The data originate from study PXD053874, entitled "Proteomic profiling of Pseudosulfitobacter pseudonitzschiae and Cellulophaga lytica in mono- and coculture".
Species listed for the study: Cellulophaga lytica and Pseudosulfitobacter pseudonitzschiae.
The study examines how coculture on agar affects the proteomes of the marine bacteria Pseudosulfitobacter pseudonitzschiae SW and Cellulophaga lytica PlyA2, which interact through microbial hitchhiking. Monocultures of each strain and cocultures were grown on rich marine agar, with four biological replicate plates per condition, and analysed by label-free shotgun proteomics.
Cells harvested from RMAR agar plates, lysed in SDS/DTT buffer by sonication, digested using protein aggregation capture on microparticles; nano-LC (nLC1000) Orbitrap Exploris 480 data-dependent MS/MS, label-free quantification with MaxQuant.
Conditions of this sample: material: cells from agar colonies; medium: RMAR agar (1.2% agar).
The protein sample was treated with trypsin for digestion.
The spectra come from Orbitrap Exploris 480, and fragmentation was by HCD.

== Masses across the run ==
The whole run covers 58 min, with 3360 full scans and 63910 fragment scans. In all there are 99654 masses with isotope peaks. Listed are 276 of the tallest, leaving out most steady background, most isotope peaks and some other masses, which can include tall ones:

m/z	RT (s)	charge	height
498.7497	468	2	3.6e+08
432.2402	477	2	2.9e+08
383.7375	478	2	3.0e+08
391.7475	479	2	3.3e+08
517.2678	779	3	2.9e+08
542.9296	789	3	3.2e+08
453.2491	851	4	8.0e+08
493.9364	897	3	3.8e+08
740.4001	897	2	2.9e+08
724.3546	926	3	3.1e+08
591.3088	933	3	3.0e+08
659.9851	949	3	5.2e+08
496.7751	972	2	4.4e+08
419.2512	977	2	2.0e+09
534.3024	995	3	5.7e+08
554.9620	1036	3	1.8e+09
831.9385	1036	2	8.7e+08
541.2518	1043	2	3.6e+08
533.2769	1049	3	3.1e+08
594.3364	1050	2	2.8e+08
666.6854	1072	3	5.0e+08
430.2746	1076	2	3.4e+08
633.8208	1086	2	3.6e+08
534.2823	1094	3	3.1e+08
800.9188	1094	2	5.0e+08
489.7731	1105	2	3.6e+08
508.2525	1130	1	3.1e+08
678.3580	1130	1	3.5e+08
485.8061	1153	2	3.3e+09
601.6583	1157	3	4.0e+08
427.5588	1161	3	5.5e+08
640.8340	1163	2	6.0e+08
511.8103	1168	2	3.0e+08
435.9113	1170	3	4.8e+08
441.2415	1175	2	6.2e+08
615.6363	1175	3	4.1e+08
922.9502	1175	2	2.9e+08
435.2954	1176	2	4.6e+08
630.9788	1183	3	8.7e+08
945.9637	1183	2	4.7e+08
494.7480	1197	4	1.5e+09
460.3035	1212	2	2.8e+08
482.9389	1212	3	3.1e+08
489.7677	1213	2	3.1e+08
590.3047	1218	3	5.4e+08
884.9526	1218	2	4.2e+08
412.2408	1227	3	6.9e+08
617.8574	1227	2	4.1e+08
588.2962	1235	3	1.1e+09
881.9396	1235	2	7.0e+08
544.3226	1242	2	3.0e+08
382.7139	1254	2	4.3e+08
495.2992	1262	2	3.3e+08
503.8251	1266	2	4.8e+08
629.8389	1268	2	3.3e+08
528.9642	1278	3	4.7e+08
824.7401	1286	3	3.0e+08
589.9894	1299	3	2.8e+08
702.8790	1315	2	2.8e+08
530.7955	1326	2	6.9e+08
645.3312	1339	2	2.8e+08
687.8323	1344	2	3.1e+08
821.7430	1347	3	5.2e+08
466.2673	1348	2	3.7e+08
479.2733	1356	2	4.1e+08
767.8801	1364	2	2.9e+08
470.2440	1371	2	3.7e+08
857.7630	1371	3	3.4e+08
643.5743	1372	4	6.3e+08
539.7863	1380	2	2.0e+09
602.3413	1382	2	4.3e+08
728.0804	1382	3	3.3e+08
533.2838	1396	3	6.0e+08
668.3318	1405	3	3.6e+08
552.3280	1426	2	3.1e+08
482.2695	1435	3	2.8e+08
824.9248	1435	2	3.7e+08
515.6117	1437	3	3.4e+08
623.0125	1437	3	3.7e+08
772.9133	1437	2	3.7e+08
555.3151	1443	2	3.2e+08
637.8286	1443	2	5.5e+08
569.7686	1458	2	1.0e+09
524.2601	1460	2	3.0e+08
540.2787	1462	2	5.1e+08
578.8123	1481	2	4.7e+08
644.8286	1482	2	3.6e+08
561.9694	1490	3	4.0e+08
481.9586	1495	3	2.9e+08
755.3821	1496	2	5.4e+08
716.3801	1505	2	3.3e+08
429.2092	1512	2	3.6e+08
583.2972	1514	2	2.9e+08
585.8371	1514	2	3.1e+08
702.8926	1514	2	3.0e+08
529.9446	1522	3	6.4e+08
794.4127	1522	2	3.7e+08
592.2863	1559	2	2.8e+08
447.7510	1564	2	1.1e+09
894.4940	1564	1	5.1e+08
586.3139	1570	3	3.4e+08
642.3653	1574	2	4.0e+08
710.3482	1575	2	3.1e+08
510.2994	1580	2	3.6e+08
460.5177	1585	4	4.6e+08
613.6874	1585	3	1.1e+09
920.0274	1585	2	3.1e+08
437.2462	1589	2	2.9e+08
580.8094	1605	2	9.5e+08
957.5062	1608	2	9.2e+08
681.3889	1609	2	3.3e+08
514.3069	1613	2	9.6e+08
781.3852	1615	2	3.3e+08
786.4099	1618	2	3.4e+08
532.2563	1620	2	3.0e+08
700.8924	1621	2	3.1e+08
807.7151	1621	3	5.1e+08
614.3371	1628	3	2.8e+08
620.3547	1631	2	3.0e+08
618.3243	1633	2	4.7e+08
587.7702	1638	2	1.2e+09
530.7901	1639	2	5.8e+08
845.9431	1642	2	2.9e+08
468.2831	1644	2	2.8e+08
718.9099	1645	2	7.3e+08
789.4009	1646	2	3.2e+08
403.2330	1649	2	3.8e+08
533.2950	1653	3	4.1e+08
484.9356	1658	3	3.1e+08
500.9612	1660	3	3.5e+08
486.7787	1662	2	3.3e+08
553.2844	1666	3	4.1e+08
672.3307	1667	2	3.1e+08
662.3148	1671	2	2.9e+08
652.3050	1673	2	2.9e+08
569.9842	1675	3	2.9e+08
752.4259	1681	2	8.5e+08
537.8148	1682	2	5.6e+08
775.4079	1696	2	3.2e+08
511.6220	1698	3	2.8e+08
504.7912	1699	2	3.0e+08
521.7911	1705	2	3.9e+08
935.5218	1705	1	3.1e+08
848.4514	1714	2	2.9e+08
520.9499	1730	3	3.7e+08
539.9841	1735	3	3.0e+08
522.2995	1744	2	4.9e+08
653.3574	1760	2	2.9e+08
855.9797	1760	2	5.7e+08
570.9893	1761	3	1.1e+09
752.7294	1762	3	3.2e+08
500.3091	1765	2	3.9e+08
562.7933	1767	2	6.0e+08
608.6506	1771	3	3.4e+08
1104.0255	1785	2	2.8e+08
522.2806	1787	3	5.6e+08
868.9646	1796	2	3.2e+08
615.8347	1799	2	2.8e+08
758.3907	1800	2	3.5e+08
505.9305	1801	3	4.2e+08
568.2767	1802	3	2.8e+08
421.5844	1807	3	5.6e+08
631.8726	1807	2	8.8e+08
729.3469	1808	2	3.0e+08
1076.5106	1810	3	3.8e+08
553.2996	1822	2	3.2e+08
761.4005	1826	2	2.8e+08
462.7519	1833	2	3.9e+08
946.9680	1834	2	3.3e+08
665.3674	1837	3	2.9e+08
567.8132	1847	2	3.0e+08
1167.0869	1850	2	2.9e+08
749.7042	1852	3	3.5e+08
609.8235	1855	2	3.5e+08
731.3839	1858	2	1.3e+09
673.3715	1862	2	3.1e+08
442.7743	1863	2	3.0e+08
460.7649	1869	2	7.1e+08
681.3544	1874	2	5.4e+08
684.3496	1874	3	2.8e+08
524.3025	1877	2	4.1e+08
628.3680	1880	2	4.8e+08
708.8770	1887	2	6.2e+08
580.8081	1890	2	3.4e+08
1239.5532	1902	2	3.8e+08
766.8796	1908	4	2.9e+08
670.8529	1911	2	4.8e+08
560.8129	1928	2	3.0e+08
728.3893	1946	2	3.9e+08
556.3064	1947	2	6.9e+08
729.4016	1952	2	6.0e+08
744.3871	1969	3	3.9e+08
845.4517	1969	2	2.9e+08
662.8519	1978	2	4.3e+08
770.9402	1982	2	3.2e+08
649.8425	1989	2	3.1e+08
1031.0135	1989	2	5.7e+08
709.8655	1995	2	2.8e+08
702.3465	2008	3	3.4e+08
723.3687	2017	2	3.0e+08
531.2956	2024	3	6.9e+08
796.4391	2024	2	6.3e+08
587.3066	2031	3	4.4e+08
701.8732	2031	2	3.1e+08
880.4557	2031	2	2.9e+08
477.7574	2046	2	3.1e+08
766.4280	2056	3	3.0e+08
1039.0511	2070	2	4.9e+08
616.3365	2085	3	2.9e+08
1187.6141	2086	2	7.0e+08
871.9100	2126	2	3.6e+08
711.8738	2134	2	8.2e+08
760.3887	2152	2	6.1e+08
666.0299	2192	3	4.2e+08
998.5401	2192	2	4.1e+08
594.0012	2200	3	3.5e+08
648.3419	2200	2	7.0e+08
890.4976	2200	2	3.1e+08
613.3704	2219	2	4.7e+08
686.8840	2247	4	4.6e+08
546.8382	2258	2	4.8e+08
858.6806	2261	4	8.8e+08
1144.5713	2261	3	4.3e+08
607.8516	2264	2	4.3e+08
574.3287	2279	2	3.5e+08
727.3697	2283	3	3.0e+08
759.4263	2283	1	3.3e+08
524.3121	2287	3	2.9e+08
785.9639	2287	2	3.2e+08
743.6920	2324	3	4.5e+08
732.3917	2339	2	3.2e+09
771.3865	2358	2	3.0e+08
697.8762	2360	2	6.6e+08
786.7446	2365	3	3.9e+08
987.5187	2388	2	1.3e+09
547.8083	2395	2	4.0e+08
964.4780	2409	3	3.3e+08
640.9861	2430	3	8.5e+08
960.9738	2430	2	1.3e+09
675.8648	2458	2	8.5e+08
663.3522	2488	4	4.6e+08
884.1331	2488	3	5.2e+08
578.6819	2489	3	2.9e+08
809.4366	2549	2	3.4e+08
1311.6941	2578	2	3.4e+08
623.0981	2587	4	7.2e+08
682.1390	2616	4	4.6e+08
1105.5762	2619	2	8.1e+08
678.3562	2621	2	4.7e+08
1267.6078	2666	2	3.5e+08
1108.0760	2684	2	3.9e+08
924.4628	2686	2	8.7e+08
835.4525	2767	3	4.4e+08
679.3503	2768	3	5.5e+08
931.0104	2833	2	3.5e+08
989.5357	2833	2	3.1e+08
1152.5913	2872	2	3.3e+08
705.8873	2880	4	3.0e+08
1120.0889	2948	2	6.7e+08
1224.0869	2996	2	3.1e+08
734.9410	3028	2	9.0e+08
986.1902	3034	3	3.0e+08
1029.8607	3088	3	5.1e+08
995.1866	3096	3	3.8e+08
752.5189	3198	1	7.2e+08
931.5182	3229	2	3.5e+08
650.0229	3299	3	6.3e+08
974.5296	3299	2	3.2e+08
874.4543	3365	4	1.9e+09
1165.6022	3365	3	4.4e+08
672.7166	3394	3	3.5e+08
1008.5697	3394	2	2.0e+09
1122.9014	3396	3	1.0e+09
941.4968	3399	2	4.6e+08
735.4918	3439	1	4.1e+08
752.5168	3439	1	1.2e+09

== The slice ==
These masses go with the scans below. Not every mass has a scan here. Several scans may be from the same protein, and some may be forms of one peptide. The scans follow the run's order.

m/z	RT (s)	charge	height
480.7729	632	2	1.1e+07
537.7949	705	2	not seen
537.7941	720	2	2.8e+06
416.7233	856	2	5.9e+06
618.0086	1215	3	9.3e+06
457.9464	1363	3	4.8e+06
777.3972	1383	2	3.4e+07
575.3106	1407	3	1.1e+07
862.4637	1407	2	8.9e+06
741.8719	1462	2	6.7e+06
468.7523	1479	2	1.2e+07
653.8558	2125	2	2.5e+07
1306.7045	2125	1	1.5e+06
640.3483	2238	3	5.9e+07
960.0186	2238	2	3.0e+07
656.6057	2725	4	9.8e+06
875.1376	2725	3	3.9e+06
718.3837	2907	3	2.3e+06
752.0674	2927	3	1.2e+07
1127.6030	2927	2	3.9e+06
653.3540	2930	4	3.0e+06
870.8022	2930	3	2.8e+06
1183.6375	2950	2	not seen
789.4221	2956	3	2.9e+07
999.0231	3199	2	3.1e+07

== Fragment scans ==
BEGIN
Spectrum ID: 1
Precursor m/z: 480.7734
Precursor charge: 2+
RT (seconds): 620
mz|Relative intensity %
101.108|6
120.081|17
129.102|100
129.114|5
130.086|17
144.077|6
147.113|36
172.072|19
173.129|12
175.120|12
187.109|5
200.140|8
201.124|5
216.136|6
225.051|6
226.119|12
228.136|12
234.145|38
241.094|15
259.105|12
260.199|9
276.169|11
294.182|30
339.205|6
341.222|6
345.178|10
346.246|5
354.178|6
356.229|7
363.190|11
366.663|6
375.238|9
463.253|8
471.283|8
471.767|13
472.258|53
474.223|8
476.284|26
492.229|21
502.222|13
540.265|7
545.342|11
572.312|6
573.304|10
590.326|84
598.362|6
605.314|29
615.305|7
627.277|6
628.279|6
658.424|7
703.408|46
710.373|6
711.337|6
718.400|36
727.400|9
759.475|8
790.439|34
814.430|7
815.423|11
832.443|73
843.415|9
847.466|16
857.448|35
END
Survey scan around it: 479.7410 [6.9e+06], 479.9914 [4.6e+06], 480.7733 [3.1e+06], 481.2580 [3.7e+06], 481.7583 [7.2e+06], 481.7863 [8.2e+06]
Suggested sequence: KNLIEESK
Certainty: near certain
Explained peaks: y1-H2O at 129.102; y7 at 832.443; prec-NH3 2+ at 472.258; y2 at 234.145; y1 at 147.113; y6 at 718.400; y5 at 605.314; y4 at 492.229; y1-NH3 at 130.086; prec-H2O 2+ at 471.767; b2-NH3 at 226.119; y7-NH3 at 815.423; y3 at 363.190; y3-H2O at 345.178; b6 at 727.400; y4-H2O at 474.223; b7 at 814.430; b3 at 356.229; b6-NH3 at 710.373; a1 at 101.108; b3-NH3 at 339.205; y2-H2O at 216.136; b5 at 598.362

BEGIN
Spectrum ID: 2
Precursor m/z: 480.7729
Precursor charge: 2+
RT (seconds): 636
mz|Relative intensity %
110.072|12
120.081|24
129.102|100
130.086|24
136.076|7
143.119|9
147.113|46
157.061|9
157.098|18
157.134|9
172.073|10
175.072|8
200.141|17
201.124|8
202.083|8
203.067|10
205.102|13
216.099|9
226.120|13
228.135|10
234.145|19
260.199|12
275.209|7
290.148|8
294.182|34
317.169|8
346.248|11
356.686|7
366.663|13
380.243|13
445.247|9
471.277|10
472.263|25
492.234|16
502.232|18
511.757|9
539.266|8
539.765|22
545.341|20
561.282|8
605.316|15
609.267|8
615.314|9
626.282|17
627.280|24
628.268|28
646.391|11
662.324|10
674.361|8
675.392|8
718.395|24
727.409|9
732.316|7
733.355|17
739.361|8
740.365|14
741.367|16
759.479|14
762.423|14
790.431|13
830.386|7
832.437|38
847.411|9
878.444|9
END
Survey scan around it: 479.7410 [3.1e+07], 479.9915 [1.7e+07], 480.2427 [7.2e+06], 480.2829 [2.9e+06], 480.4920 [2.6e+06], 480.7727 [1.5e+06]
The same precursor as scan 1 and at about the same time. Recurring here: scan 1's b6, y1, y2, y4, y5, y6 and y7.
Suggested sequence: KNLIEESK
Certainty: near certain
Explained peaks: y1-H2O at 129.102; y1 at 147.113; y7 at 832.437; prec-NH3 2+ at 472.263; y6 at 718.395; y1-NH3 at 130.086; y2 at 234.145; y4 at 492.234; y5 at 605.316; b2-NH3 at 226.120; b6 at 727.409
Likely co-fragmented peptide: TMGHAGAIVGGSDDTAQAKK/4 at m/z 479.49, with y2 at 275.209; y3 at 346.248; y5 at 545.341; y6 at 646.391; b8 at 739.361

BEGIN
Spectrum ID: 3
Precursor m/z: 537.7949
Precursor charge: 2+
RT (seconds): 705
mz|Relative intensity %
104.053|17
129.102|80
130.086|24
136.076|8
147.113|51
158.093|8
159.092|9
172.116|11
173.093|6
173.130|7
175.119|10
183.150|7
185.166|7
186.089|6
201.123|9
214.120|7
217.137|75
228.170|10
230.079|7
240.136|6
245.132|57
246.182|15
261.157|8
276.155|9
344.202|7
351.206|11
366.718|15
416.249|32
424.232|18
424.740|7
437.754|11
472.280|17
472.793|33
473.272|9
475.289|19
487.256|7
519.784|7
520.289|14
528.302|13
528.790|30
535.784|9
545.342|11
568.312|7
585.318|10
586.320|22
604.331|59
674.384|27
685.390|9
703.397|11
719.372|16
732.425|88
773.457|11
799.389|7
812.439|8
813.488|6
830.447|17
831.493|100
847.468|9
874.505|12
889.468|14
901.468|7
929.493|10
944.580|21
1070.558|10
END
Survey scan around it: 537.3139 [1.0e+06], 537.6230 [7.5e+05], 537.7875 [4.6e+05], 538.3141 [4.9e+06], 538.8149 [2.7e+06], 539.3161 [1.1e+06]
Suggested sequence: EATVEEKLR
Certainty: very likely
Explained peaks: prec-H2O 2+ at 528.790; y5 at 674.384; y7 at 874.505; y7 2+ at 437.754; y4 at 545.342; y6 at 773.457; y1 at 175.119; y8 2+ at 473.272; y1-NH3 at 158.093; a2 at 173.093
Likely co-fragmented peptide: MLVKEGATVK/2 at m/z 538.31, with y1 at 147.113; b2 at 245.132; y2 at 246.182; b3 at 344.202; y5 at 475.289; y6 at 604.331; y7 at 732.425; b8 at 830.447; y8 at 831.493; y9 at 944.580

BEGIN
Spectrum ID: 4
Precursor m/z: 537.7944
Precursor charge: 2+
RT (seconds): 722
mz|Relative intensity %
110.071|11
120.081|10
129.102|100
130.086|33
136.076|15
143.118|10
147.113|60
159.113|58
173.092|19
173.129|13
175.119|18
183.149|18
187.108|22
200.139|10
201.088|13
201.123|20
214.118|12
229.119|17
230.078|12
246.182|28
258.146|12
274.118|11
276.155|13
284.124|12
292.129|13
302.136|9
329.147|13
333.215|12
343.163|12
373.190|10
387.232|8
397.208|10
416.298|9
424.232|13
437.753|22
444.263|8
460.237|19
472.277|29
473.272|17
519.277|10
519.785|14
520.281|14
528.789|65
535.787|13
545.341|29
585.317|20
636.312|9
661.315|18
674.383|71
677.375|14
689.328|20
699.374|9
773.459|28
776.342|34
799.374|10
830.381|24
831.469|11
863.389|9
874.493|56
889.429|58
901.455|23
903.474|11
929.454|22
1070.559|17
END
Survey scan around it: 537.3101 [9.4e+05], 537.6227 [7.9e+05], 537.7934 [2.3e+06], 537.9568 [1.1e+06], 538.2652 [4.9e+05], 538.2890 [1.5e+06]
Same precursor as scan 3 and at about the same time. Shared peaks include scan 3's y1, y4, y5, y6, y7, y7 2+ and y8 2+.
Suggested sequence: EATVEEKLR
Certainty: near certain
Explained peaks: y5 at 674.383; prec-H2O 2+ at 528.789; y7 at 874.493; y4 at 545.341; y6 at 773.459; y7 2+ at 437.753; a2 at 173.092; y1 at 175.119; y8 2+ at 473.272; b2 at 201.088; b3-H2O at 284.124; y3 at 416.298; b3 at 302.136; y6 2+ at 387.232

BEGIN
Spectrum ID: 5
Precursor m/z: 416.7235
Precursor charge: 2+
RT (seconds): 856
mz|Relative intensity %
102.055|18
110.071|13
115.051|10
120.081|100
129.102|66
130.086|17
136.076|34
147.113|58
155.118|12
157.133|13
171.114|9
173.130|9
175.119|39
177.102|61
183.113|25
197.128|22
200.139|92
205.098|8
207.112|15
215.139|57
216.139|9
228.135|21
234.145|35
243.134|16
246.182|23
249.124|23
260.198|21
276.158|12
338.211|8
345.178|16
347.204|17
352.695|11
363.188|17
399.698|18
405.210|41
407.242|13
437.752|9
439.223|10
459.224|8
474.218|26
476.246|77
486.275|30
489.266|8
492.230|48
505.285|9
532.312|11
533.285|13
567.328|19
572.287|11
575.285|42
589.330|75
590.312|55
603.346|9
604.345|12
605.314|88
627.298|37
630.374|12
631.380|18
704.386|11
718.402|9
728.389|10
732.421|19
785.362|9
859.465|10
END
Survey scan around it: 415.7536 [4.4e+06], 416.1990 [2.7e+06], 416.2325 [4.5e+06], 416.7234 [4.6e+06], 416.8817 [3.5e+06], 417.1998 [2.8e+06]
Against scan 2, the neutral mass is about 128.10 Da lighter. Shared peaks include that scan's y1, y2, y4, y5 and y6.
Suggested sequence: NLIEESK
Certainty: near certain
Explained peaks: a2 at 200.139; y5 at 605.314; y1-H2O at 129.102; y1 at 147.113; y4 at 492.230; y2 at 234.145; y4-H2O at 474.218; b2 at 228.135; E immonium at 102.055; y3 at 363.188; y1-NH3 at 130.086; y3-H2O at 345.178; y6 at 718.402

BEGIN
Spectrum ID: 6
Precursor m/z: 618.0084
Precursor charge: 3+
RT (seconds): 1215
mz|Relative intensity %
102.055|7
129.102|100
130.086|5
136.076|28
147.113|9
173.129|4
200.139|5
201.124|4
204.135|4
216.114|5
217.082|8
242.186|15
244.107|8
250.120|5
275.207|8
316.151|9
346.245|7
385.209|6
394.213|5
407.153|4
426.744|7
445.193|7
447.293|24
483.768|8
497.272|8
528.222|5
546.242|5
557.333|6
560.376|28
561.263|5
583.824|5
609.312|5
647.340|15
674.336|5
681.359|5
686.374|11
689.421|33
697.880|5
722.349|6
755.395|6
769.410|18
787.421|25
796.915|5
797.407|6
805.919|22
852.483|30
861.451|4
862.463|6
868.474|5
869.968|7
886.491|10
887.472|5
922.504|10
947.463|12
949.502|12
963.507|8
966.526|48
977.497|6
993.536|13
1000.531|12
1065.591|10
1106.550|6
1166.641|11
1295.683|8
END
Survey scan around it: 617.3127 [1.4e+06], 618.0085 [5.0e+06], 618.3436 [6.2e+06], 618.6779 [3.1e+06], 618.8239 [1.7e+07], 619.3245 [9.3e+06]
Suggested sequence: LKTDVETVNYEITAKK
Certainty: near certain
Explained peaks: y1-H2O at 129.102; y8 at 966.526; y6 at 689.421; y7 at 852.483; Y immonium at 136.076; y5 at 560.376; b7 at 787.421; y4 at 447.293; y14 2+ at 805.919; b7-H2O at 769.410; b2 at 242.186; y8-NH3 at 949.502; b9 at 1000.531; y10 at 1166.641; b6 at 686.374; y9 at 1065.591; b8 at 886.491; y1 at 147.113; int(TDV) at 316.151; y8 2+ at 483.768; y11 at 1295.683; int(TD) at 217.082; y2 at 275.207; y15 2+ at 869.968; y7 2+ at 426.744; y3 at 346.245; int(TDVE) at 445.193; E immonium at 102.055; b7-H2O 2+ at 385.209; y14-NH3 2+ at 797.407; y13 2+ at 755.395; b5 at 557.333; y1-NH3 at 130.086; b8-H2O at 868.474; y14-H2O 2+ at 796.915; y12 2+ at 697.880; int(AK) at 200.139; b7 2+ at 394.213; y10 2+ at 583.824; int(TV) at 201.124; int(TV-CO) at 173.129; int(NYE) at 407.153; y15-NH3 2+ at 861.451

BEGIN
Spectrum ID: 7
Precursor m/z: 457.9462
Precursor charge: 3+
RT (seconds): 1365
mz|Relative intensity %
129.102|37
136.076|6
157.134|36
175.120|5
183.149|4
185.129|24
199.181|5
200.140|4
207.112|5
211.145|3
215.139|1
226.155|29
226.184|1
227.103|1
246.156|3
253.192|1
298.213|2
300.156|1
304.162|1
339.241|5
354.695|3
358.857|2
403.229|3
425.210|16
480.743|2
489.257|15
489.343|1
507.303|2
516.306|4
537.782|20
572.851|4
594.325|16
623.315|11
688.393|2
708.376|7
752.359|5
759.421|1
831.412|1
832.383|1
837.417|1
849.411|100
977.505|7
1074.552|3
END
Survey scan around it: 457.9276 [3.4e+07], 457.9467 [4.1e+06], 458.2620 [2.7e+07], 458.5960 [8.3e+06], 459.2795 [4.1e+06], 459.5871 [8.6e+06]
Suggested sequence: NLIEESKGLIKK
Certainty: toss-up
Explained peaks: y1-H2O at 129.102; y10 2+ at 572.851; y9 2+ at 516.306; a2 at 200.140; y9-H2O 2+ at 507.303
Likely co-fragmented peptide: ALLPKPEGYVER/3 at m/z 457.93, with y1 at 175.120; b2 at 185.129; b3 at 298.213; y2 at 304.162; y3 at 403.229; y5 at 623.315; y6 at 752.359; y7 at 849.411; y8 at 977.505; y9 at 1074.552

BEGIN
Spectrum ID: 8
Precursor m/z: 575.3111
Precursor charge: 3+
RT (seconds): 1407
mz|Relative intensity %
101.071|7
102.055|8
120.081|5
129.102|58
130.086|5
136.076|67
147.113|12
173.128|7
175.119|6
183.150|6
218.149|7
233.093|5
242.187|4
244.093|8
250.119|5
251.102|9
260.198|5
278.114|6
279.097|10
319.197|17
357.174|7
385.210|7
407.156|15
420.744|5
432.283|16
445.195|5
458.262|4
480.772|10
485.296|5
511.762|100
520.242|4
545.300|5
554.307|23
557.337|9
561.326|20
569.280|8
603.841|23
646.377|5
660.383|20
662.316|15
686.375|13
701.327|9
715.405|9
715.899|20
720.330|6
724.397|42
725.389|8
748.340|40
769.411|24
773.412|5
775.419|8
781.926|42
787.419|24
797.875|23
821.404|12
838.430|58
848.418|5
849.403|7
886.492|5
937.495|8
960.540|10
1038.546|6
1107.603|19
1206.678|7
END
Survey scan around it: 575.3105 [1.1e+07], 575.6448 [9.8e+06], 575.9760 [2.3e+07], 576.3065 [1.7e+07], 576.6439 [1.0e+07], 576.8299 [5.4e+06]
Compared with scan 6, this peptide measures about 128.09 Da lighter. The peaks in common include scan 6's b2, b5, b6, b7, b8 and y1. Shifted by that mass: that scan's y3 to 218.149 (y2 here), y4 to 319.197 (y3 here), y5 to 432.283 (y4 here), y6 to 561.326 (y5 here), y7 to 724.397 (y6 here).
Suggested sequence: LKTDVETVNYEITAK
Certainty: near certain
Explained peaks: Y immonium at 136.076; y1-H2O at 129.102; y7 at 838.430; y6 at 724.397; b7-H2O at 769.411; b7 at 787.419; y5 at 561.326; y3 at 319.197; y4 at 432.283; b6 at 686.375; y7-NH3 at 821.404; y1 at 147.113; b5 at 557.337; E immonium at 102.055; y8 at 937.495; b7-H2O 2+ at 385.210; y2 at 218.149; y9 at 1038.546; int(TDVE) at 445.195; y1-NH3 at 130.086; b8 at 886.492; b4 at 458.262; b2 at 242.187
Likely co-fragmented peptide: YDQLVFGKEEEKLK/3 at m/z 575.98, with y2 at 260.198; b2 at 279.097; b3 at 407.156; b4 at 520.242; y5 at 646.377; y6 at 775.419; y8 at 960.540; y9 at 1107.603; y10 at 1206.678

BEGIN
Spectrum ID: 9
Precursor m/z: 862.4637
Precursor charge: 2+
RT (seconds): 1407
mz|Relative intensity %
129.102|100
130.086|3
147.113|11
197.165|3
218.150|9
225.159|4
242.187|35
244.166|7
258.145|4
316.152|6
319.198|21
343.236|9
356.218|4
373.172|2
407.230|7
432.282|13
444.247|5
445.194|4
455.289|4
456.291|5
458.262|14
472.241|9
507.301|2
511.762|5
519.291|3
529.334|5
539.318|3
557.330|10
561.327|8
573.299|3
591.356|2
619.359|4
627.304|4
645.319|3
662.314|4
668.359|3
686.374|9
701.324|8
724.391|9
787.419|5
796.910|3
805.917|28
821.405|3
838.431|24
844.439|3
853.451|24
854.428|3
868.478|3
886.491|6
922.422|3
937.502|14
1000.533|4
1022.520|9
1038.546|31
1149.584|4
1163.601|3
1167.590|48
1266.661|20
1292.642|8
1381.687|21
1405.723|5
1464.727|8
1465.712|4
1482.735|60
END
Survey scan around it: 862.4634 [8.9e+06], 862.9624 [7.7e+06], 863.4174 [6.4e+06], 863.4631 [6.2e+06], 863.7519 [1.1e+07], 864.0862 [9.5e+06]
Same neutral mass as scan 8, at another charge and at about the same time. The peaks in common include scan 8's y2, y3, y4, y5, y6, y7, y8 and y9.
Suggested sequence: LKTDVETVNYEITAK
Certainty: near certain
Explained peaks: y1-H2O at 129.102; y13 at 1482.735; y10 at 1167.590; b2 at 242.187; y9 at 1038.546; y14 2+ at 805.917; prec-H2O 2+ at 853.451; y7 at 838.431; y12 at 1381.687; y3 at 319.198; y11 at 1266.661; y8 at 937.502; b4 at 458.262; y4 at 432.282; y1 at 147.113; b5 at 557.330; y2 at 218.150; b6 at 686.374; y6 at 724.391; b3 at 343.236; y5 at 561.327; y13-H2O at 1464.727; b11 at 1292.642; b8 at 886.491; int(TDV) at 316.152; int(KTDV) at 444.247; b7 at 787.419; b12 at 1405.723; a5 at 529.334; y13-NH3 at 1465.712; y10-H2O at 1149.584; int(TDVE) at 445.194; b9 at 1000.533; b2-NH3 at 225.159; b10 at 1163.601; y14-H2O 2+ at 796.910; b8-H2O at 868.478; y7-NH3 at 821.405; y1-NH3 at 130.086; b5-H2O at 539.318; b10-H2O 2+ at 573.299; b6-H2O at 668.359

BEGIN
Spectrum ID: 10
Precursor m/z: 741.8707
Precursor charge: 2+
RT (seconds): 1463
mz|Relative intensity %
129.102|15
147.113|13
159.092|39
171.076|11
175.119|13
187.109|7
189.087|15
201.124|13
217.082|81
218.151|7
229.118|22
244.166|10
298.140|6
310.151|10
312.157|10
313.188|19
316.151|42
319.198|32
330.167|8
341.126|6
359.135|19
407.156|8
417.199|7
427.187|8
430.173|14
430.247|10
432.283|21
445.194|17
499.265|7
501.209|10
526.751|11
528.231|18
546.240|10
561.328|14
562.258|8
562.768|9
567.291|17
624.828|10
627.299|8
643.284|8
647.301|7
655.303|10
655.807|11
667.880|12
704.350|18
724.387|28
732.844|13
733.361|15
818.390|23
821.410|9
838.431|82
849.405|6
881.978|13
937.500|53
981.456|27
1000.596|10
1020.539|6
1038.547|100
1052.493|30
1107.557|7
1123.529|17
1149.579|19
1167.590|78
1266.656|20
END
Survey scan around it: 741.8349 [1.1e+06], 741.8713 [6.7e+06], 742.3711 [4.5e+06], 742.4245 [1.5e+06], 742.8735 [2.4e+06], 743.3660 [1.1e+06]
Against scan 8, this peptide measures about 241.18 Da lighter. Shared peaks include that scan's y2, y3, y4, y5, y6, y7, y8 and y9. Moved by the same mass: scan 8's b4 to 217.082 (b2 here), b5 to 316.151 (b3 here), b6 to 445.194 (b4 here), b7 to 546.240 (b5 here).
Suggested sequence: TDVETVNYEITAK
Certainty: near certain
Explained peaks: y9 at 1038.547; y7 at 838.431; b2 at 217.082; y10 at 1167.590; y8 at 937.500; b3 at 316.151; y3 at 319.198; y6 at 724.387; int(VE) at 229.118; y4 at 432.283; y11 at 1266.656; y10-H2O at 1149.579; b5-H2O at 528.231; b4 at 445.194; a2 at 189.087; prec-NH3 2+ at 733.361; y1-H2O at 129.102; y5 at 561.328; y2-NH3 at 201.124; y1 at 147.113; int(VET-H2O) at 312.157; y11-H2O 2+ at 624.828; b5 at 546.240; y7-NH3 at 821.410; int(VET) at 330.167; b6-H2O at 627.299; b4-H2O at 427.187; int(NYE) at 407.156; a4 at 417.199; y2 at 218.151; y9-H2O at 1020.539; b3-H2O at 298.140

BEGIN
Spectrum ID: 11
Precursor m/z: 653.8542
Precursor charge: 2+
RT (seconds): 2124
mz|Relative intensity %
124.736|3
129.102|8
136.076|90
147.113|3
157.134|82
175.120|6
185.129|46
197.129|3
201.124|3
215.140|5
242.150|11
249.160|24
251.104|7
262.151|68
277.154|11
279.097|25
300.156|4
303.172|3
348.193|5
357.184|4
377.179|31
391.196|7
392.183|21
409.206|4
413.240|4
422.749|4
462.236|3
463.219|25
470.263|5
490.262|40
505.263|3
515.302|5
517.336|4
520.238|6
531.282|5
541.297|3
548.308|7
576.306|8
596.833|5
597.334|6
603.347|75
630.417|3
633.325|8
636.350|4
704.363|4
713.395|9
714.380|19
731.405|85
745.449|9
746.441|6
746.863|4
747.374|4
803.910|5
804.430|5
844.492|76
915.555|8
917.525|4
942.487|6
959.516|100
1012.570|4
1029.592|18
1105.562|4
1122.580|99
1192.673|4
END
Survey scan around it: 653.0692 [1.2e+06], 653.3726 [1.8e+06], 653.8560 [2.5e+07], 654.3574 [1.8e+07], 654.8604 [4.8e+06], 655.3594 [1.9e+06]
Suggested sequence: ALYDLQLIDSR
Certainty: near certain
Explained peaks: y8 at 959.516; y9 at 1122.580; Y immonium at 136.076; y6 at 731.405; a2 at 157.134; y7 at 844.492; y5 at 603.347; y2 at 262.151; b2 at 185.129; y4 at 490.262; y3 at 377.179; b4 at 463.219; int(YD) at 279.097; int(LY-CO) at 249.160; int(LYD) at 392.183; y6-NH3 at 714.380; int(LQ) at 242.150; int(LY) at 277.154; y6-H2O at 713.395; b5 at 576.306; a5 at 548.308; int(YD-CO) at 251.104; int(YDLQ) at 520.238; y8-NH3 at 942.487; y1 at 175.120; b3 at 348.193; int(DLQL) at 470.263; y7 2+ at 422.749; b6 at 704.363; y9-NH3 at 1105.562; int(LYDL) at 505.263

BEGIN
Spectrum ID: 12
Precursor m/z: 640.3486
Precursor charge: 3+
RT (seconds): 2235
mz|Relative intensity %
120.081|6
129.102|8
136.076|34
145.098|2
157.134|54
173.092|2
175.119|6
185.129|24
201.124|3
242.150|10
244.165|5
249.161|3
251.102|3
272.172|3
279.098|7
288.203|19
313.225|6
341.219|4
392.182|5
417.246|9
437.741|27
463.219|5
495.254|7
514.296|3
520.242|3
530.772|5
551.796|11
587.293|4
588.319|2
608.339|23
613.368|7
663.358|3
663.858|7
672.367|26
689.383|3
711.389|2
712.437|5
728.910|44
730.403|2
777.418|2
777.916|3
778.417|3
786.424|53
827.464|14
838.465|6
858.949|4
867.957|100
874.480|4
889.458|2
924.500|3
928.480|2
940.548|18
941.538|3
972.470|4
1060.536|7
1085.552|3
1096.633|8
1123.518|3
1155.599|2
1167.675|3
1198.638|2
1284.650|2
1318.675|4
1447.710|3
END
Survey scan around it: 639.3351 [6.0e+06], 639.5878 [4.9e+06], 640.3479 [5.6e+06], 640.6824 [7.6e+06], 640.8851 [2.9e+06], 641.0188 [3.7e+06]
Relative to scan 11, this peptide measures about 612.33 Da heavier. Shared peaks include scan 11's b2, b4 and y1. Moved by the same mass, divided by the ion's charge: scan 11's y2 to 874.480 (y7 here), y7 2+ to 728.910 (y12 2+ here).
Suggested sequence: ALYDLQLIDSRVDEIR
Certainty: near certain
Explained peaks: y14 2+ at 867.957; a2 at 157.134; y13 2+ at 786.424; y12 2+ at 728.910; Y immonium at 136.076; y7 2+ at 437.741; y11 2+ at 672.367; b2 at 185.129; y10 2+ at 608.339; y2 at 288.203; y9 2+ at 551.796; y3 at 417.246; y11-NH3 2+ at 663.858; y8 2+ at 495.254; int(YD) at 279.098; y1 at 175.119; int(LYD) at 392.182; b4 at 463.219; y7 at 874.480; y14-H2O 2+ at 858.949; y8-NH3 at 972.470; y15 2+ at 924.500; y13-NH3 2+ iso1 at 778.417; y13-NH3 2+ at 777.916; int(YD-CO) at 251.102; int(YDLQ) at 520.242; y9-NH3 at 1085.552; y11-H2O 2+ at 663.358; y13-H2O 2+ at 777.418; y10-NH3 at 1198.638
Likely co-fragmented peptide: IAGVLDVVEIPR/2 at m/z 640.88, with b3 at 242.150; y2 at 272.172; b4 at 341.219; y4 at 514.296; y5 at 613.368; y6 at 712.437; y7 at 827.464; y8 at 940.548; y10 at 1096.633; y11 at 1167.675

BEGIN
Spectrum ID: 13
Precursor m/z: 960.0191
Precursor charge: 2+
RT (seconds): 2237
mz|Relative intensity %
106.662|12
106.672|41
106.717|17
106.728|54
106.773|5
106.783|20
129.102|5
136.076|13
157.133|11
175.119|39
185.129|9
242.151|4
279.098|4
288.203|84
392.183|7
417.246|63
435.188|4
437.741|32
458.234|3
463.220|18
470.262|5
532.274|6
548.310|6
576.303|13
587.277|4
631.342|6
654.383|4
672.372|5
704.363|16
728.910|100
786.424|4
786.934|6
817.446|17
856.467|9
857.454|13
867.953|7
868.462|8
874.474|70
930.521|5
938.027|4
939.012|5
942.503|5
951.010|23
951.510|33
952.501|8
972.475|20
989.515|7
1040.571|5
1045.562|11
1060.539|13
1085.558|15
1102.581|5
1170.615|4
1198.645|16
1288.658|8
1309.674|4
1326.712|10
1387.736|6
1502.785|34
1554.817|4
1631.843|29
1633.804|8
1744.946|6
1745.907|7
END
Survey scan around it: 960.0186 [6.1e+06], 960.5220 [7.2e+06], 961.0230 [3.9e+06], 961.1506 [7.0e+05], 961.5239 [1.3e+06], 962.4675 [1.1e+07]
The same neutral mass as scan 12, at another charge and at about the same time. The peaks in common include scan 12's y1, y2, y3, y7, y11 2+, y12 2+, y13 2+ and y14 2+.
Suggested sequence: ALYDLQLIDSRVDEIR
Certainty: near certain
Explained peaks: y12 2+ at 728.910; y2 at 288.203; y7 at 874.474; y3 at 417.246; y1 at 175.119; b13 at 1502.785; prec-NH3 2+ at 951.510; b14 at 1631.843; prec-H2O 2+ at 951.010; y8-NH3 at 972.475; b4 at 463.220; b7 at 817.446; b6 at 704.363; y10-NH3 at 1198.645; y9-NH3 at 1085.558; Y immonium at 136.076; b5 at 576.303; y7-NH3 at 857.454; a2 at 157.133; b9 at 1045.562; y11-NH3 at 1326.712; b2 at 185.129; y7-H2O at 856.467; y14 2+ iso1 at 868.462; int(LYD) at 392.183; y14 2+ at 867.953; y5 at 631.342; y4 at 532.274; a5 at 548.310; y11 2+ at 672.372; y9 at 1102.581; int(DLQL) at 470.262; int(LQ) at 242.151; y13 2+ at 786.424; int(YD) at 279.098; y13-NH3 at 1554.817; int(DSRV) at 458.234

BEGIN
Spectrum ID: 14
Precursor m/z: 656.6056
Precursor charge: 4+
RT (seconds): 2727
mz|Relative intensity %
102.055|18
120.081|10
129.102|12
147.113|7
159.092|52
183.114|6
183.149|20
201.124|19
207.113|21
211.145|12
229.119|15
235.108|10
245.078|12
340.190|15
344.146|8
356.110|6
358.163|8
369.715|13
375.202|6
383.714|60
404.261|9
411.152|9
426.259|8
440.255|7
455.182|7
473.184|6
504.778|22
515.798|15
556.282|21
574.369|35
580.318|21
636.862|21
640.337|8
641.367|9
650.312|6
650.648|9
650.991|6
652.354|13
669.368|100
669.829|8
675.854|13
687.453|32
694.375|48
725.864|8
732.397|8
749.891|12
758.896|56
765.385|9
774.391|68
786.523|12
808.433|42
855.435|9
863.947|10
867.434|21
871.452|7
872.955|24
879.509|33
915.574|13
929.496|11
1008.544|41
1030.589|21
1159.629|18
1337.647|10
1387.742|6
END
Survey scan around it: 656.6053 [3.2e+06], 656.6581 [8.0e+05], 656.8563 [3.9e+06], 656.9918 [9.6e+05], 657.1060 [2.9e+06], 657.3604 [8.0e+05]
Suggested sequence: NVRGELPLEVEDLEDEVLGLKTR
Certainty: near certain
Explained peaks: b6 at 669.368; b7 2+ at 383.714; y13 2+ at 758.896; y12 2+ at 694.375; y14 2+ at 808.433; b9 at 1008.544; y5 at 574.369; b8 at 879.509; y6 at 687.453; y15 2+ at 872.955; b9 2+ at 504.778; y9 at 1030.589; y10 2+ at 580.318; b5 at 556.282; y11 2+ at 636.862; int(LP-CO) at 183.149; int(EV-CO) at 201.124; E immonium at 102.055; y10 at 1159.629; y9 2+ at 515.798; int(EV) at 229.119; y17 3+ at 652.354; y8 at 915.574; int(LP) at 211.145; int(ED) at 245.078; y13-H2O 2+ at 749.891; y7 at 786.523; y16 2+ at 929.496; y15-H2O 2+ at 863.947; y3 at 404.261; int(EVE) at 358.163; int(VED) at 344.146; b8 2+ at 440.255; b7-NH3 2+ at 375.202; y12 at 1387.742

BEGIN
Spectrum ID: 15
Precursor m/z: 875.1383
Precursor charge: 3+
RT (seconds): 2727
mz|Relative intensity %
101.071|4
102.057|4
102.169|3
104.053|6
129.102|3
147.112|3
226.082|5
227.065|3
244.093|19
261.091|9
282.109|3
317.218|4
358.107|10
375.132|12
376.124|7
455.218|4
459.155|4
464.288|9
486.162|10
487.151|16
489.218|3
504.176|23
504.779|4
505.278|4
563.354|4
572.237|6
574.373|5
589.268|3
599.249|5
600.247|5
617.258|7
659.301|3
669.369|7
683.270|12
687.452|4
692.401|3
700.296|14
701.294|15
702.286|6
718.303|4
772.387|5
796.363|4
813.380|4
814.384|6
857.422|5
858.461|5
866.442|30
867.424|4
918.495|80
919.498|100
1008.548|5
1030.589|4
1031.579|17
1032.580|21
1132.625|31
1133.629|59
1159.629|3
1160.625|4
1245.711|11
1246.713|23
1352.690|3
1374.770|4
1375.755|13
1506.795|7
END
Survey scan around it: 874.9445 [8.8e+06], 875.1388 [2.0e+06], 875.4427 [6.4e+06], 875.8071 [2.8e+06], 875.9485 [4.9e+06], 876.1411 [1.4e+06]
Same neutral mass as scan 14, at another charge and at about the same time. Shared peaks include scan 14's b6, b9, b9 2+, y5, y6, y9 and y10.
Suggested sequence: NVRGELPLEVEDLEDEVLGLKTR
Certainty: very likely
Explained peaks: b6 at 669.369; b9 at 1008.548; y5 at 574.373; y9 at 1030.589; b9 2+ iso1 at 505.278; E immonium at 102.057; y10 iso1 at 1160.625; b9 2+ at 504.779; y6 at 687.452; y10 at 1159.629
Likely co-fragmented peptide: QDMEITIPEEVFGIK/2 at m/z 874.94, with y1 at 147.112; b2 at 244.093; y3 at 317.218; b3 at 375.132; y4 at 464.288; b4 at 504.176; y5 at 563.354; b5 at 617.258; y6 at 692.401; y8 at 918.495; y9 at 1031.579; y10 at 1132.625; y11 at 1245.711

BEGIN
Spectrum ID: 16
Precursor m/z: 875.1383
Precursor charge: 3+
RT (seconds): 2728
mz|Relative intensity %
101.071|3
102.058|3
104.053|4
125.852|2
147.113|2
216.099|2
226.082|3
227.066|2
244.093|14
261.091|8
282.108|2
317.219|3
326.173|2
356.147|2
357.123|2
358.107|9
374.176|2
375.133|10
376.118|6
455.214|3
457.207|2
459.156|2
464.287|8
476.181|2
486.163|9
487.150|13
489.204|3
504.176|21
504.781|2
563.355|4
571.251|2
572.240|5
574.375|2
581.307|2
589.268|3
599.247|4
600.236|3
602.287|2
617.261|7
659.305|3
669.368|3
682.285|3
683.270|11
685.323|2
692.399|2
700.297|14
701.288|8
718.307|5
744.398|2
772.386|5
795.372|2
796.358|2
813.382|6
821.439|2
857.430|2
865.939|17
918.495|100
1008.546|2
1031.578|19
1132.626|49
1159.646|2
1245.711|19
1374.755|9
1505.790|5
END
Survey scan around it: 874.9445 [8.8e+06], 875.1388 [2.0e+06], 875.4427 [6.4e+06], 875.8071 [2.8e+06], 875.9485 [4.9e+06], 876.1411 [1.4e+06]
Same precursor as scan 15 and at about the same time. The peaks in common include scan 15's b6, b9, b9 2+, y5 and y10.
Suggested sequence: NVRGELPLEVEDLEDEVLGLKTR
Certainty: toss-up
Explained peaks: b6 at 669.368; b9 2+ at 504.781; b9 at 1008.546; y10 at 1159.646; y5 at 574.375
Likely co-fragmented peptide: QDMEITIPEEVFGIK/2 at m/z 874.94, with y1 at 147.113; b2 at 244.093; y3 at 317.219; b3 at 375.133; y4 at 464.287; b4 at 504.176; b5 at 617.261; y6 at 692.399; y8 at 918.495; y10 at 1132.626; y11 at 1245.711; y12 at 1374.755

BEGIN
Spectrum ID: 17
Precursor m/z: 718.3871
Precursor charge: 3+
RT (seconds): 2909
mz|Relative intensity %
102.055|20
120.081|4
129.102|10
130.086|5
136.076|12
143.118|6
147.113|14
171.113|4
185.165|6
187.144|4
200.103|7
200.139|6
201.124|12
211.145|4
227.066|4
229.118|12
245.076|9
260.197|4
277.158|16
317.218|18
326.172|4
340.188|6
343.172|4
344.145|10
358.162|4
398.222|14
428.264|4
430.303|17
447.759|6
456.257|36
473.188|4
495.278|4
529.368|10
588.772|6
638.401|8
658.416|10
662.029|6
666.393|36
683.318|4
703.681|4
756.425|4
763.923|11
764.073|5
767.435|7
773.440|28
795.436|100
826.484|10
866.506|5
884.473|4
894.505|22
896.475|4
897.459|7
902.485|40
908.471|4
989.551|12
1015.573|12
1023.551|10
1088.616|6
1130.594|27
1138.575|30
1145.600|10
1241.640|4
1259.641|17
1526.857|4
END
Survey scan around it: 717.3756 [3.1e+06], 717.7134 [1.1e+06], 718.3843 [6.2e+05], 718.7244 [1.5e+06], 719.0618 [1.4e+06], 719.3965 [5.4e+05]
Suggested sequence: RGELPLEVEDLEDEVLGLK
Certainty: near certain
Explained peaks: b7 at 795.436; y8 at 902.485; b6 at 666.393; b4 at 456.257; b10 at 1138.575; y7 at 773.440; y10 at 1130.594; b8 at 894.505; E immonium at 102.055; y3 at 317.218; y11 at 1259.641; y4 at 430.303; b5 2+ at 277.158; b7 2+ at 398.222; y1 at 147.113; y9 at 1015.573; int(EV) at 229.118; int(EV-CO) at 201.124; y5 at 529.368; int(VED) at 344.145; b9 at 1023.551; y1-H2O at 129.102; y6 at 658.416; int(ED) at 245.076; a6 at 638.401; b8 2+ at 447.759; int(LG-CO) at 143.118; int(ELP) at 340.188; a8 at 866.506; y1-NH3 at 130.086; y8-H2O at 884.473; int(LG) at 171.113; int(EVE) at 358.162; y2 at 260.197; int(EVED) at 473.188; a4 at 428.264; int(ED-H2O) at 227.066; b3 at 343.172; int(LP) at 211.145

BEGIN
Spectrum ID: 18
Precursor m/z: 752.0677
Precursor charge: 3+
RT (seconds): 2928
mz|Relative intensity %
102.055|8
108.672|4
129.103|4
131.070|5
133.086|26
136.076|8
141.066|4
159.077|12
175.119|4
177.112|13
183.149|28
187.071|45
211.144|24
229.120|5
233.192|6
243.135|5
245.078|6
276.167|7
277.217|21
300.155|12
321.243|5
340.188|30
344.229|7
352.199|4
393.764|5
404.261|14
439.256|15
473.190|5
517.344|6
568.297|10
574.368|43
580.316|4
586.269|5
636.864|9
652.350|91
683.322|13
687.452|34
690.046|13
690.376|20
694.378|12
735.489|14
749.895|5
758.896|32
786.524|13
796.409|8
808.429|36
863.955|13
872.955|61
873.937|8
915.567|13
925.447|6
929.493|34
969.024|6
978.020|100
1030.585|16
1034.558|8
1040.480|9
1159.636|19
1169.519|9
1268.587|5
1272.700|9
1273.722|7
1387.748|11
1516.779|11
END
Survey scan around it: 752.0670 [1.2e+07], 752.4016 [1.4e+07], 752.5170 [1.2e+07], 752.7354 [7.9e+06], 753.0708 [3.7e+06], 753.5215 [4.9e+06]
Against scan 15, this peptide measures about 369.21 Da lighter. The peaks in common include scan 15's y5, y6, y9 and y10. Moved by the same mass: that scan's b6 to 300.155 (b3 here).
Suggested sequence: GELPLEVEDLEDEVLGLKTR
Certainty: near certain
Explained peaks: y17 2+ at 978.020; y17 3+ at 652.350; y15 2+ at 872.955; b2 at 187.071; y5 at 574.368; y14 2+ at 808.429; y6 at 687.452; y16 2+ at 929.493; y13 2+ at 758.896; int(ELP) at 340.188; int(LP-CO) at 183.149; int(LP) at 211.144; y18 3+ iso1 at 690.376; y10 at 1159.636; y9 at 1030.585; int(PLEV) at 439.256; y3 at 404.261; y7 at 786.524; y18 3+ at 690.046; y8 at 915.567; int(PLEVED) at 683.322; y15-H2O 2+ at 863.955; y12 2+ at 694.378; a2 at 159.077; b3 at 300.155; y13 at 1516.779; y12 at 1387.748; int(PLEVE) at 568.297; y11 at 1272.700; y11 2+ at 636.864; E immonium at 102.055; y18 2+ at 1034.558; y2 at 276.167; y6 2+ at 344.229; y17-H2O 2+ at 969.024; int(ED) at 245.078; y4 at 517.344; y7 2+ at 393.764; int(EL) at 243.135; int(EV) at 229.120; int(EVED) at 473.190; y13-H2O 2+ at 749.895; y10 2+ at 580.316; y1 at 175.119

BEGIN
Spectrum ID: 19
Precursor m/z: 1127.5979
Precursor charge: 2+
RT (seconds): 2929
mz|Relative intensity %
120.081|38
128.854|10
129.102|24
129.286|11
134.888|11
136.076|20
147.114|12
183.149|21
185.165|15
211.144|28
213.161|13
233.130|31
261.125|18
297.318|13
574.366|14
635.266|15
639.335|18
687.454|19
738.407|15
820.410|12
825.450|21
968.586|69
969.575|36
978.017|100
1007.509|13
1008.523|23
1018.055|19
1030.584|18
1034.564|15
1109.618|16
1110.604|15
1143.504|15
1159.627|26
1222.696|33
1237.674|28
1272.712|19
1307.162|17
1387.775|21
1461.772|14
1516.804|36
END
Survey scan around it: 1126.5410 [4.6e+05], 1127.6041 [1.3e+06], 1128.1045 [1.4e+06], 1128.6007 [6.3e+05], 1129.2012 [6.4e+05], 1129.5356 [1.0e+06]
Same neutral mass as scan 18, at another charge and at about the same time. Recurring here: scan 18's y5, y6, y9, y10, y11, y13, y17 2+ and y18 2+.
Suggested sequence: GELPLEVEDLEDEVLGLKTR
Certainty: very likely
Explained peaks: y17 2+ at 978.017; y13 at 1516.804; y10 at 1159.627; y6 at 687.454; y11 at 1272.712; y9 at 1030.584; b6 at 639.335; b7 at 738.407; y18 2+ at 1034.564; y5 at 574.366

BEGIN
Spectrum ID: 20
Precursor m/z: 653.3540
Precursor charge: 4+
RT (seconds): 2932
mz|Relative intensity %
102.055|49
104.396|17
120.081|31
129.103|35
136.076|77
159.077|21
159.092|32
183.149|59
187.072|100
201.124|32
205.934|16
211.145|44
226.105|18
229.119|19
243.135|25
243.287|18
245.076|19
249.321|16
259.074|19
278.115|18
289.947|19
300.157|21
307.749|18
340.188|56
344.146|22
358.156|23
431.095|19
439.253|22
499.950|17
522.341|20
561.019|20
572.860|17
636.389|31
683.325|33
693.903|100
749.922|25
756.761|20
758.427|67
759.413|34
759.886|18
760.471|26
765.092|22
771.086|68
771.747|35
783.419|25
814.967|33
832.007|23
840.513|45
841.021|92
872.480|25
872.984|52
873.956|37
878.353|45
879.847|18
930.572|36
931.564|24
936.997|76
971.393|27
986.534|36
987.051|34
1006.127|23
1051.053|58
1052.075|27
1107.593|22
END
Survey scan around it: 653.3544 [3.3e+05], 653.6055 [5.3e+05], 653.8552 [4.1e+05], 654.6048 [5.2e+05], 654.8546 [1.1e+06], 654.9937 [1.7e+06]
Relative to scan 18, the neutral mass is about 356.21 Da heavier. Shared peaks include scan 18's b2 and b3. Shifted by that mass, divided by the ion's charge: that scan's y3 to 760.471 (y6 here), y5 to 930.572 (y8 here), y10 2+ to 758.427 (y13 2+ here), y11 2+ to 814.967 (y14 2+ here), y12 2+ to 872.480 (y15 2+ here).
Suggested sequence: GELPLEVEDLEDEVLGLKTRLDK
Certainty: near certain
Explained peaks: y12 2+ at 693.903; b2 at 187.072; y16 2+ at 936.997; y20 3+ at 771.086; y13 2+ at 758.427; y18 2+ at 1051.053; int(ELP) at 340.188; y15 2+ iso1 at 872.984; E immonium at 102.055; y17 2+ at 986.534; y8 at 930.572; y1-H2O at 129.103; int(PLEVED) at 683.325; y14 2+ at 814.967; y11 2+ at 636.389; y6 at 760.471; y15 2+ at 872.480; int(PLEV) at 439.253; int(VED) at 344.146; y19 2+ at 1107.593; b3 at 300.157; a2 at 159.077

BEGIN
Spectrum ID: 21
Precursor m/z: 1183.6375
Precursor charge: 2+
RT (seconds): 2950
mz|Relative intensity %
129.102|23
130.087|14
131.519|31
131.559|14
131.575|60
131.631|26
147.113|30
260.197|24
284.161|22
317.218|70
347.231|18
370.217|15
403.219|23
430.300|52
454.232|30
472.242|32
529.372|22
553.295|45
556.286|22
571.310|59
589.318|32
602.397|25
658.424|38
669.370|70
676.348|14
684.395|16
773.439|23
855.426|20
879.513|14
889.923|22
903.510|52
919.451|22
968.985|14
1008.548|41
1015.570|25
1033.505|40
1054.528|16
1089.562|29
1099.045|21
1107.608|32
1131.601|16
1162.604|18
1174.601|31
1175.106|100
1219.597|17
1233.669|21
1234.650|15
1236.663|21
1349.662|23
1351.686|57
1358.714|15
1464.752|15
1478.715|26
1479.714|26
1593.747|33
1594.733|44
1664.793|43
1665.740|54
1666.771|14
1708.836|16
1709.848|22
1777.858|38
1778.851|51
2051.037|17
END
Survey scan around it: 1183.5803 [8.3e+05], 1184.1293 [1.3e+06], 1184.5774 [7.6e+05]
Compared with scan 17, the neutral mass is about 213.12 Da heavier. Shared peaks include scan 17's y1, y2, y3, y4, y5, y6, y7 and y9. Moved by the same mass: that scan's b3 to 556.286 (b5 here), b4 to 669.370 (b6 here), b6 to 879.513 (b8 here), b7 to 1008.548 (b9 here), b8 to 1107.608 (b10 here).
Suggested sequence: NVRGELPLEVEDLEDEVLGLK
Certainty: very likely
Explained peaks: prec-NH3 2+ at 1175.106; y3 at 317.218; b6 at 669.370; b12 at 1351.686; y4 at 430.300; b9 at 1008.548; y6 at 658.424; b10 at 1107.608; prec-H2O 2+ at 1174.601; y1 at 147.113; y9 at 1015.570; y2 at 260.197; y1-H2O at 129.102; y7 at 773.439; y5 at 529.372; b15 iso1 at 1709.848; b16 2+ at 919.451; b5 at 556.286; b11 at 1236.663; b15 at 1708.836; b13 at 1464.752; b3 at 370.217; y12 at 1358.714; y1-NH3 at 130.087; b8 at 879.513; b17 2+ at 968.985; b12 2+ at 676.348
Likely co-fragmented peptide: TSLTSVIADEMEADWDRVSIK/2 at m/z 1183.58, with y3 at 347.231; b4 at 403.219; b6 at 589.318; y5 at 602.397; y7 at 903.510; y11 at 1349.662

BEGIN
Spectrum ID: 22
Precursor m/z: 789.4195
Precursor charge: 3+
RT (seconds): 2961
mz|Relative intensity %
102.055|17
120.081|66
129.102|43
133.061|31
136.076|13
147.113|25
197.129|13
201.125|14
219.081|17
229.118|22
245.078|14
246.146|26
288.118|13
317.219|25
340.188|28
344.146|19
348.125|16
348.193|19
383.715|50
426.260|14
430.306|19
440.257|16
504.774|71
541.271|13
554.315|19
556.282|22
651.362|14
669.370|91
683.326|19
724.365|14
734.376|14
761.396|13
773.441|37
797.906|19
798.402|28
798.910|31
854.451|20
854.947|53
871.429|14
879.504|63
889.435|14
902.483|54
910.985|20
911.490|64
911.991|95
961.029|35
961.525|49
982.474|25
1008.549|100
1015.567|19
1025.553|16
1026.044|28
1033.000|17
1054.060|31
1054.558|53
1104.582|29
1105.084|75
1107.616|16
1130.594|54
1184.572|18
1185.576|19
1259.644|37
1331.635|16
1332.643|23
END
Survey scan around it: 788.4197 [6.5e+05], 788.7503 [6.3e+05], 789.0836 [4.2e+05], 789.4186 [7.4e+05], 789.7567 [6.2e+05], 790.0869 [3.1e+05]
The same neutral mass as scan 21, in a different charge state and at about the same time. Recurring here: scan 21's b8, b9, b10, y1, y3, y4, y7 and y9.
Suggested sequence: NVRGELPLEVEDLEDEVLGLK
Certainty: near certain
Explained peaks: b9 at 1008.549; b6 at 669.370; b9 2+ at 504.774; b8 at 879.504; y8 at 902.483; y10 at 1130.594; b7 2+ at 383.715; y1-H2O at 129.102; y7 at 773.441; y11 at 1259.644; int(ELP) at 340.188; y3 at 317.219; y1 at 147.113; b5 at 556.282; y9 at 1015.567; int(PLEVED) at 683.326; y4 at 430.306; b10 2+ at 554.315; int(VED) at 344.146; E immonium at 102.055; b8 2+ at 440.257; b10 at 1107.616; b6-H2O at 651.362

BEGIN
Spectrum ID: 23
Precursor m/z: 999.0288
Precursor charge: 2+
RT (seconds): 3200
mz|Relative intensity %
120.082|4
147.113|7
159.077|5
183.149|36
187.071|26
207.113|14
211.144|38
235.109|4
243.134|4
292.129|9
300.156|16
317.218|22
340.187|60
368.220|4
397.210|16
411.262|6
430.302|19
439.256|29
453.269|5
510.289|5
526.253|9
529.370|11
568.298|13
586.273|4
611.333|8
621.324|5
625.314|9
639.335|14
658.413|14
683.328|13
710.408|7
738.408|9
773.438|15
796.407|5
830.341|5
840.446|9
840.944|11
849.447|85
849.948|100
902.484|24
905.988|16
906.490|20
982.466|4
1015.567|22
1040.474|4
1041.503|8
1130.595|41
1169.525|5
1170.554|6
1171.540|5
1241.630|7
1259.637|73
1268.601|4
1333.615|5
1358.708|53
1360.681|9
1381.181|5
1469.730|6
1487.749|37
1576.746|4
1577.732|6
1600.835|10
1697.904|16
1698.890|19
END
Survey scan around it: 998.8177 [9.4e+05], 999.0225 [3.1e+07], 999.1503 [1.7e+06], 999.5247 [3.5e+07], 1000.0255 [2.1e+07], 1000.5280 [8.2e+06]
Against scan 17, the neutral mass is about 156.10 Da lighter. Shared peaks include that scan's y4, y5, y6, y7, y8, y9, y10 and y11. Moved by the same mass: scan 17's b3 to 187.071 (b2 here), b4 to 300.156 (b3 here), b6 to 510.289 (b5 here), b7 to 639.335 (b6 here), b8 to 738.408 (b7 here).
Suggested sequence: GELPLEVEDLEDEVLGLK
Certainty: very likely
Explained peaks: y15 2+ iso1 at 849.948; y15 2+ at 849.447; y11 at 1259.637; int(ELP) at 340.187; y12 at 1358.708; y10 at 1130.595; int(LP) at 211.144; y13 at 1487.749; int(LP-CO) at 183.149; int(PLEV) at 439.256; b2 at 187.071; y8 at 902.484; y9 at 1015.567; y3 at 317.218; y16 2+ iso1 at 906.490; y4 at 430.302; b3 at 300.156; b4 at 397.210; y16 2+ at 905.988; y7 at 773.438; b6 at 639.335; y6 at 658.413; int(PLEVE) at 568.298; int(PLEVED) at 683.328; y5 at 529.370; y15-H2O 2+ iso1 at 840.944; y14 at 1600.835; y15-H2O 2+ at 840.446; b7 at 738.408; y1 at 147.113; a7 at 710.408; y11-H2O at 1241.630; y13-H2O at 1469.730; b5 at 510.289; b6-H2O at 621.324; int(ELPL) at 453.269; a2 at 159.077; b9 at 982.466; int(EL) at 243.134

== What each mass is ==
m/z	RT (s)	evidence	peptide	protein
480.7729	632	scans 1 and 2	KNLIEESK	C4-type zinc ribbon domain-containing protein (F0RAN5)
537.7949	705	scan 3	EATVEEKLR	C4-type zinc ribbon domain-containing protein (F0RAN5)
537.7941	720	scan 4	EATVEEKLR	C4-type zinc ribbon domain-containing protein (F0RAN5)
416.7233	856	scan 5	NLIEESK	C4-type zinc ribbon domain-containing protein (F0RAN5)
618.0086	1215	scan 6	LKTDVETVNYEITAKK	C4-type zinc ribbon domain-containing protein (F0RAN5)
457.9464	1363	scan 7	NLIEESKGLIKK (uncertain)	C4-type zinc ribbon domain-containing protein (F0RAN5), if the peptide is right
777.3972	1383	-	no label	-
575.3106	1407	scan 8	LKTDVETVNYEITAK	C4-type zinc ribbon domain-containing protein (F0RAN5)
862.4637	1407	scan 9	LKTDVETVNYEITAK	C4-type zinc ribbon domain-containing protein (F0RAN5)
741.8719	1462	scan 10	TDVETVNYEITAK	C4-type zinc ribbon domain-containing protein (F0RAN5)
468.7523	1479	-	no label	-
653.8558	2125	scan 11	ALYDLQLIDSR	C4-type zinc ribbon domain-containing protein (F0RAN5)
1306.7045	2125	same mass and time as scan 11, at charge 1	ALYDLQLIDSR	C4-type zinc ribbon domain-containing protein (F0RAN5)
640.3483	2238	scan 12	ALYDLQLIDSRVDEIR	C4-type zinc ribbon domain-containing protein (F0RAN5)
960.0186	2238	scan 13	ALYDLQLIDSRVDEIR	C4-type zinc ribbon domain-containing protein (F0RAN5)
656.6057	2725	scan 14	NVRGELPLEVEDLEDEVLGLKTR	C4-type zinc ribbon domain-containing protein (F0RAN5)
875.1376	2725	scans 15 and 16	NVRGELPLEVEDLEDEVLGLKTR	C4-type zinc ribbon domain-containing protein (F0RAN5)
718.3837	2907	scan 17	RGELPLEVEDLEDEVLGLK	C4-type zinc ribbon domain-containing protein (F0RAN5)
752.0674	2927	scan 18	GELPLEVEDLEDEVLGLKTR	C4-type zinc ribbon domain-containing protein (F0RAN5)
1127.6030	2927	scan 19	GELPLEVEDLEDEVLGLKTR	C4-type zinc ribbon domain-containing protein (F0RAN5)
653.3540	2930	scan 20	GELPLEVEDLEDEVLGLKTRLDK	C4-type zinc ribbon domain-containing protein (F0RAN5)
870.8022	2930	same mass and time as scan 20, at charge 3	GELPLEVEDLEDEVLGLKTRLDK	C4-type zinc ribbon domain-containing protein (F0RAN5)
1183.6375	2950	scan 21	NVRGELPLEVEDLEDEVLGLK	C4-type zinc ribbon domain-containing protein (F0RAN5)
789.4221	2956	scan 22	NVRGELPLEVEDLEDEVLGLK	C4-type zinc ribbon domain-containing protein (F0RAN5)
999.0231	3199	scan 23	GELPLEVEDLEDEVLGLK	C4-type zinc ribbon domain-containing protein (F0RAN5)

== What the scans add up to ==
- Scans 1, 2, 3, 4, 5, 6, 8, 9, 10, 11, 12, 13, 14, 15, 17, 18, 19, 20, 21, 22 and 23: 14 peptides of C4-type zinc ribbon domain-containing protein (Celly_0593, F0RAN5). These scans cover residues 6-79 of its 259 residues. Scans 7 and 16 may belong here too.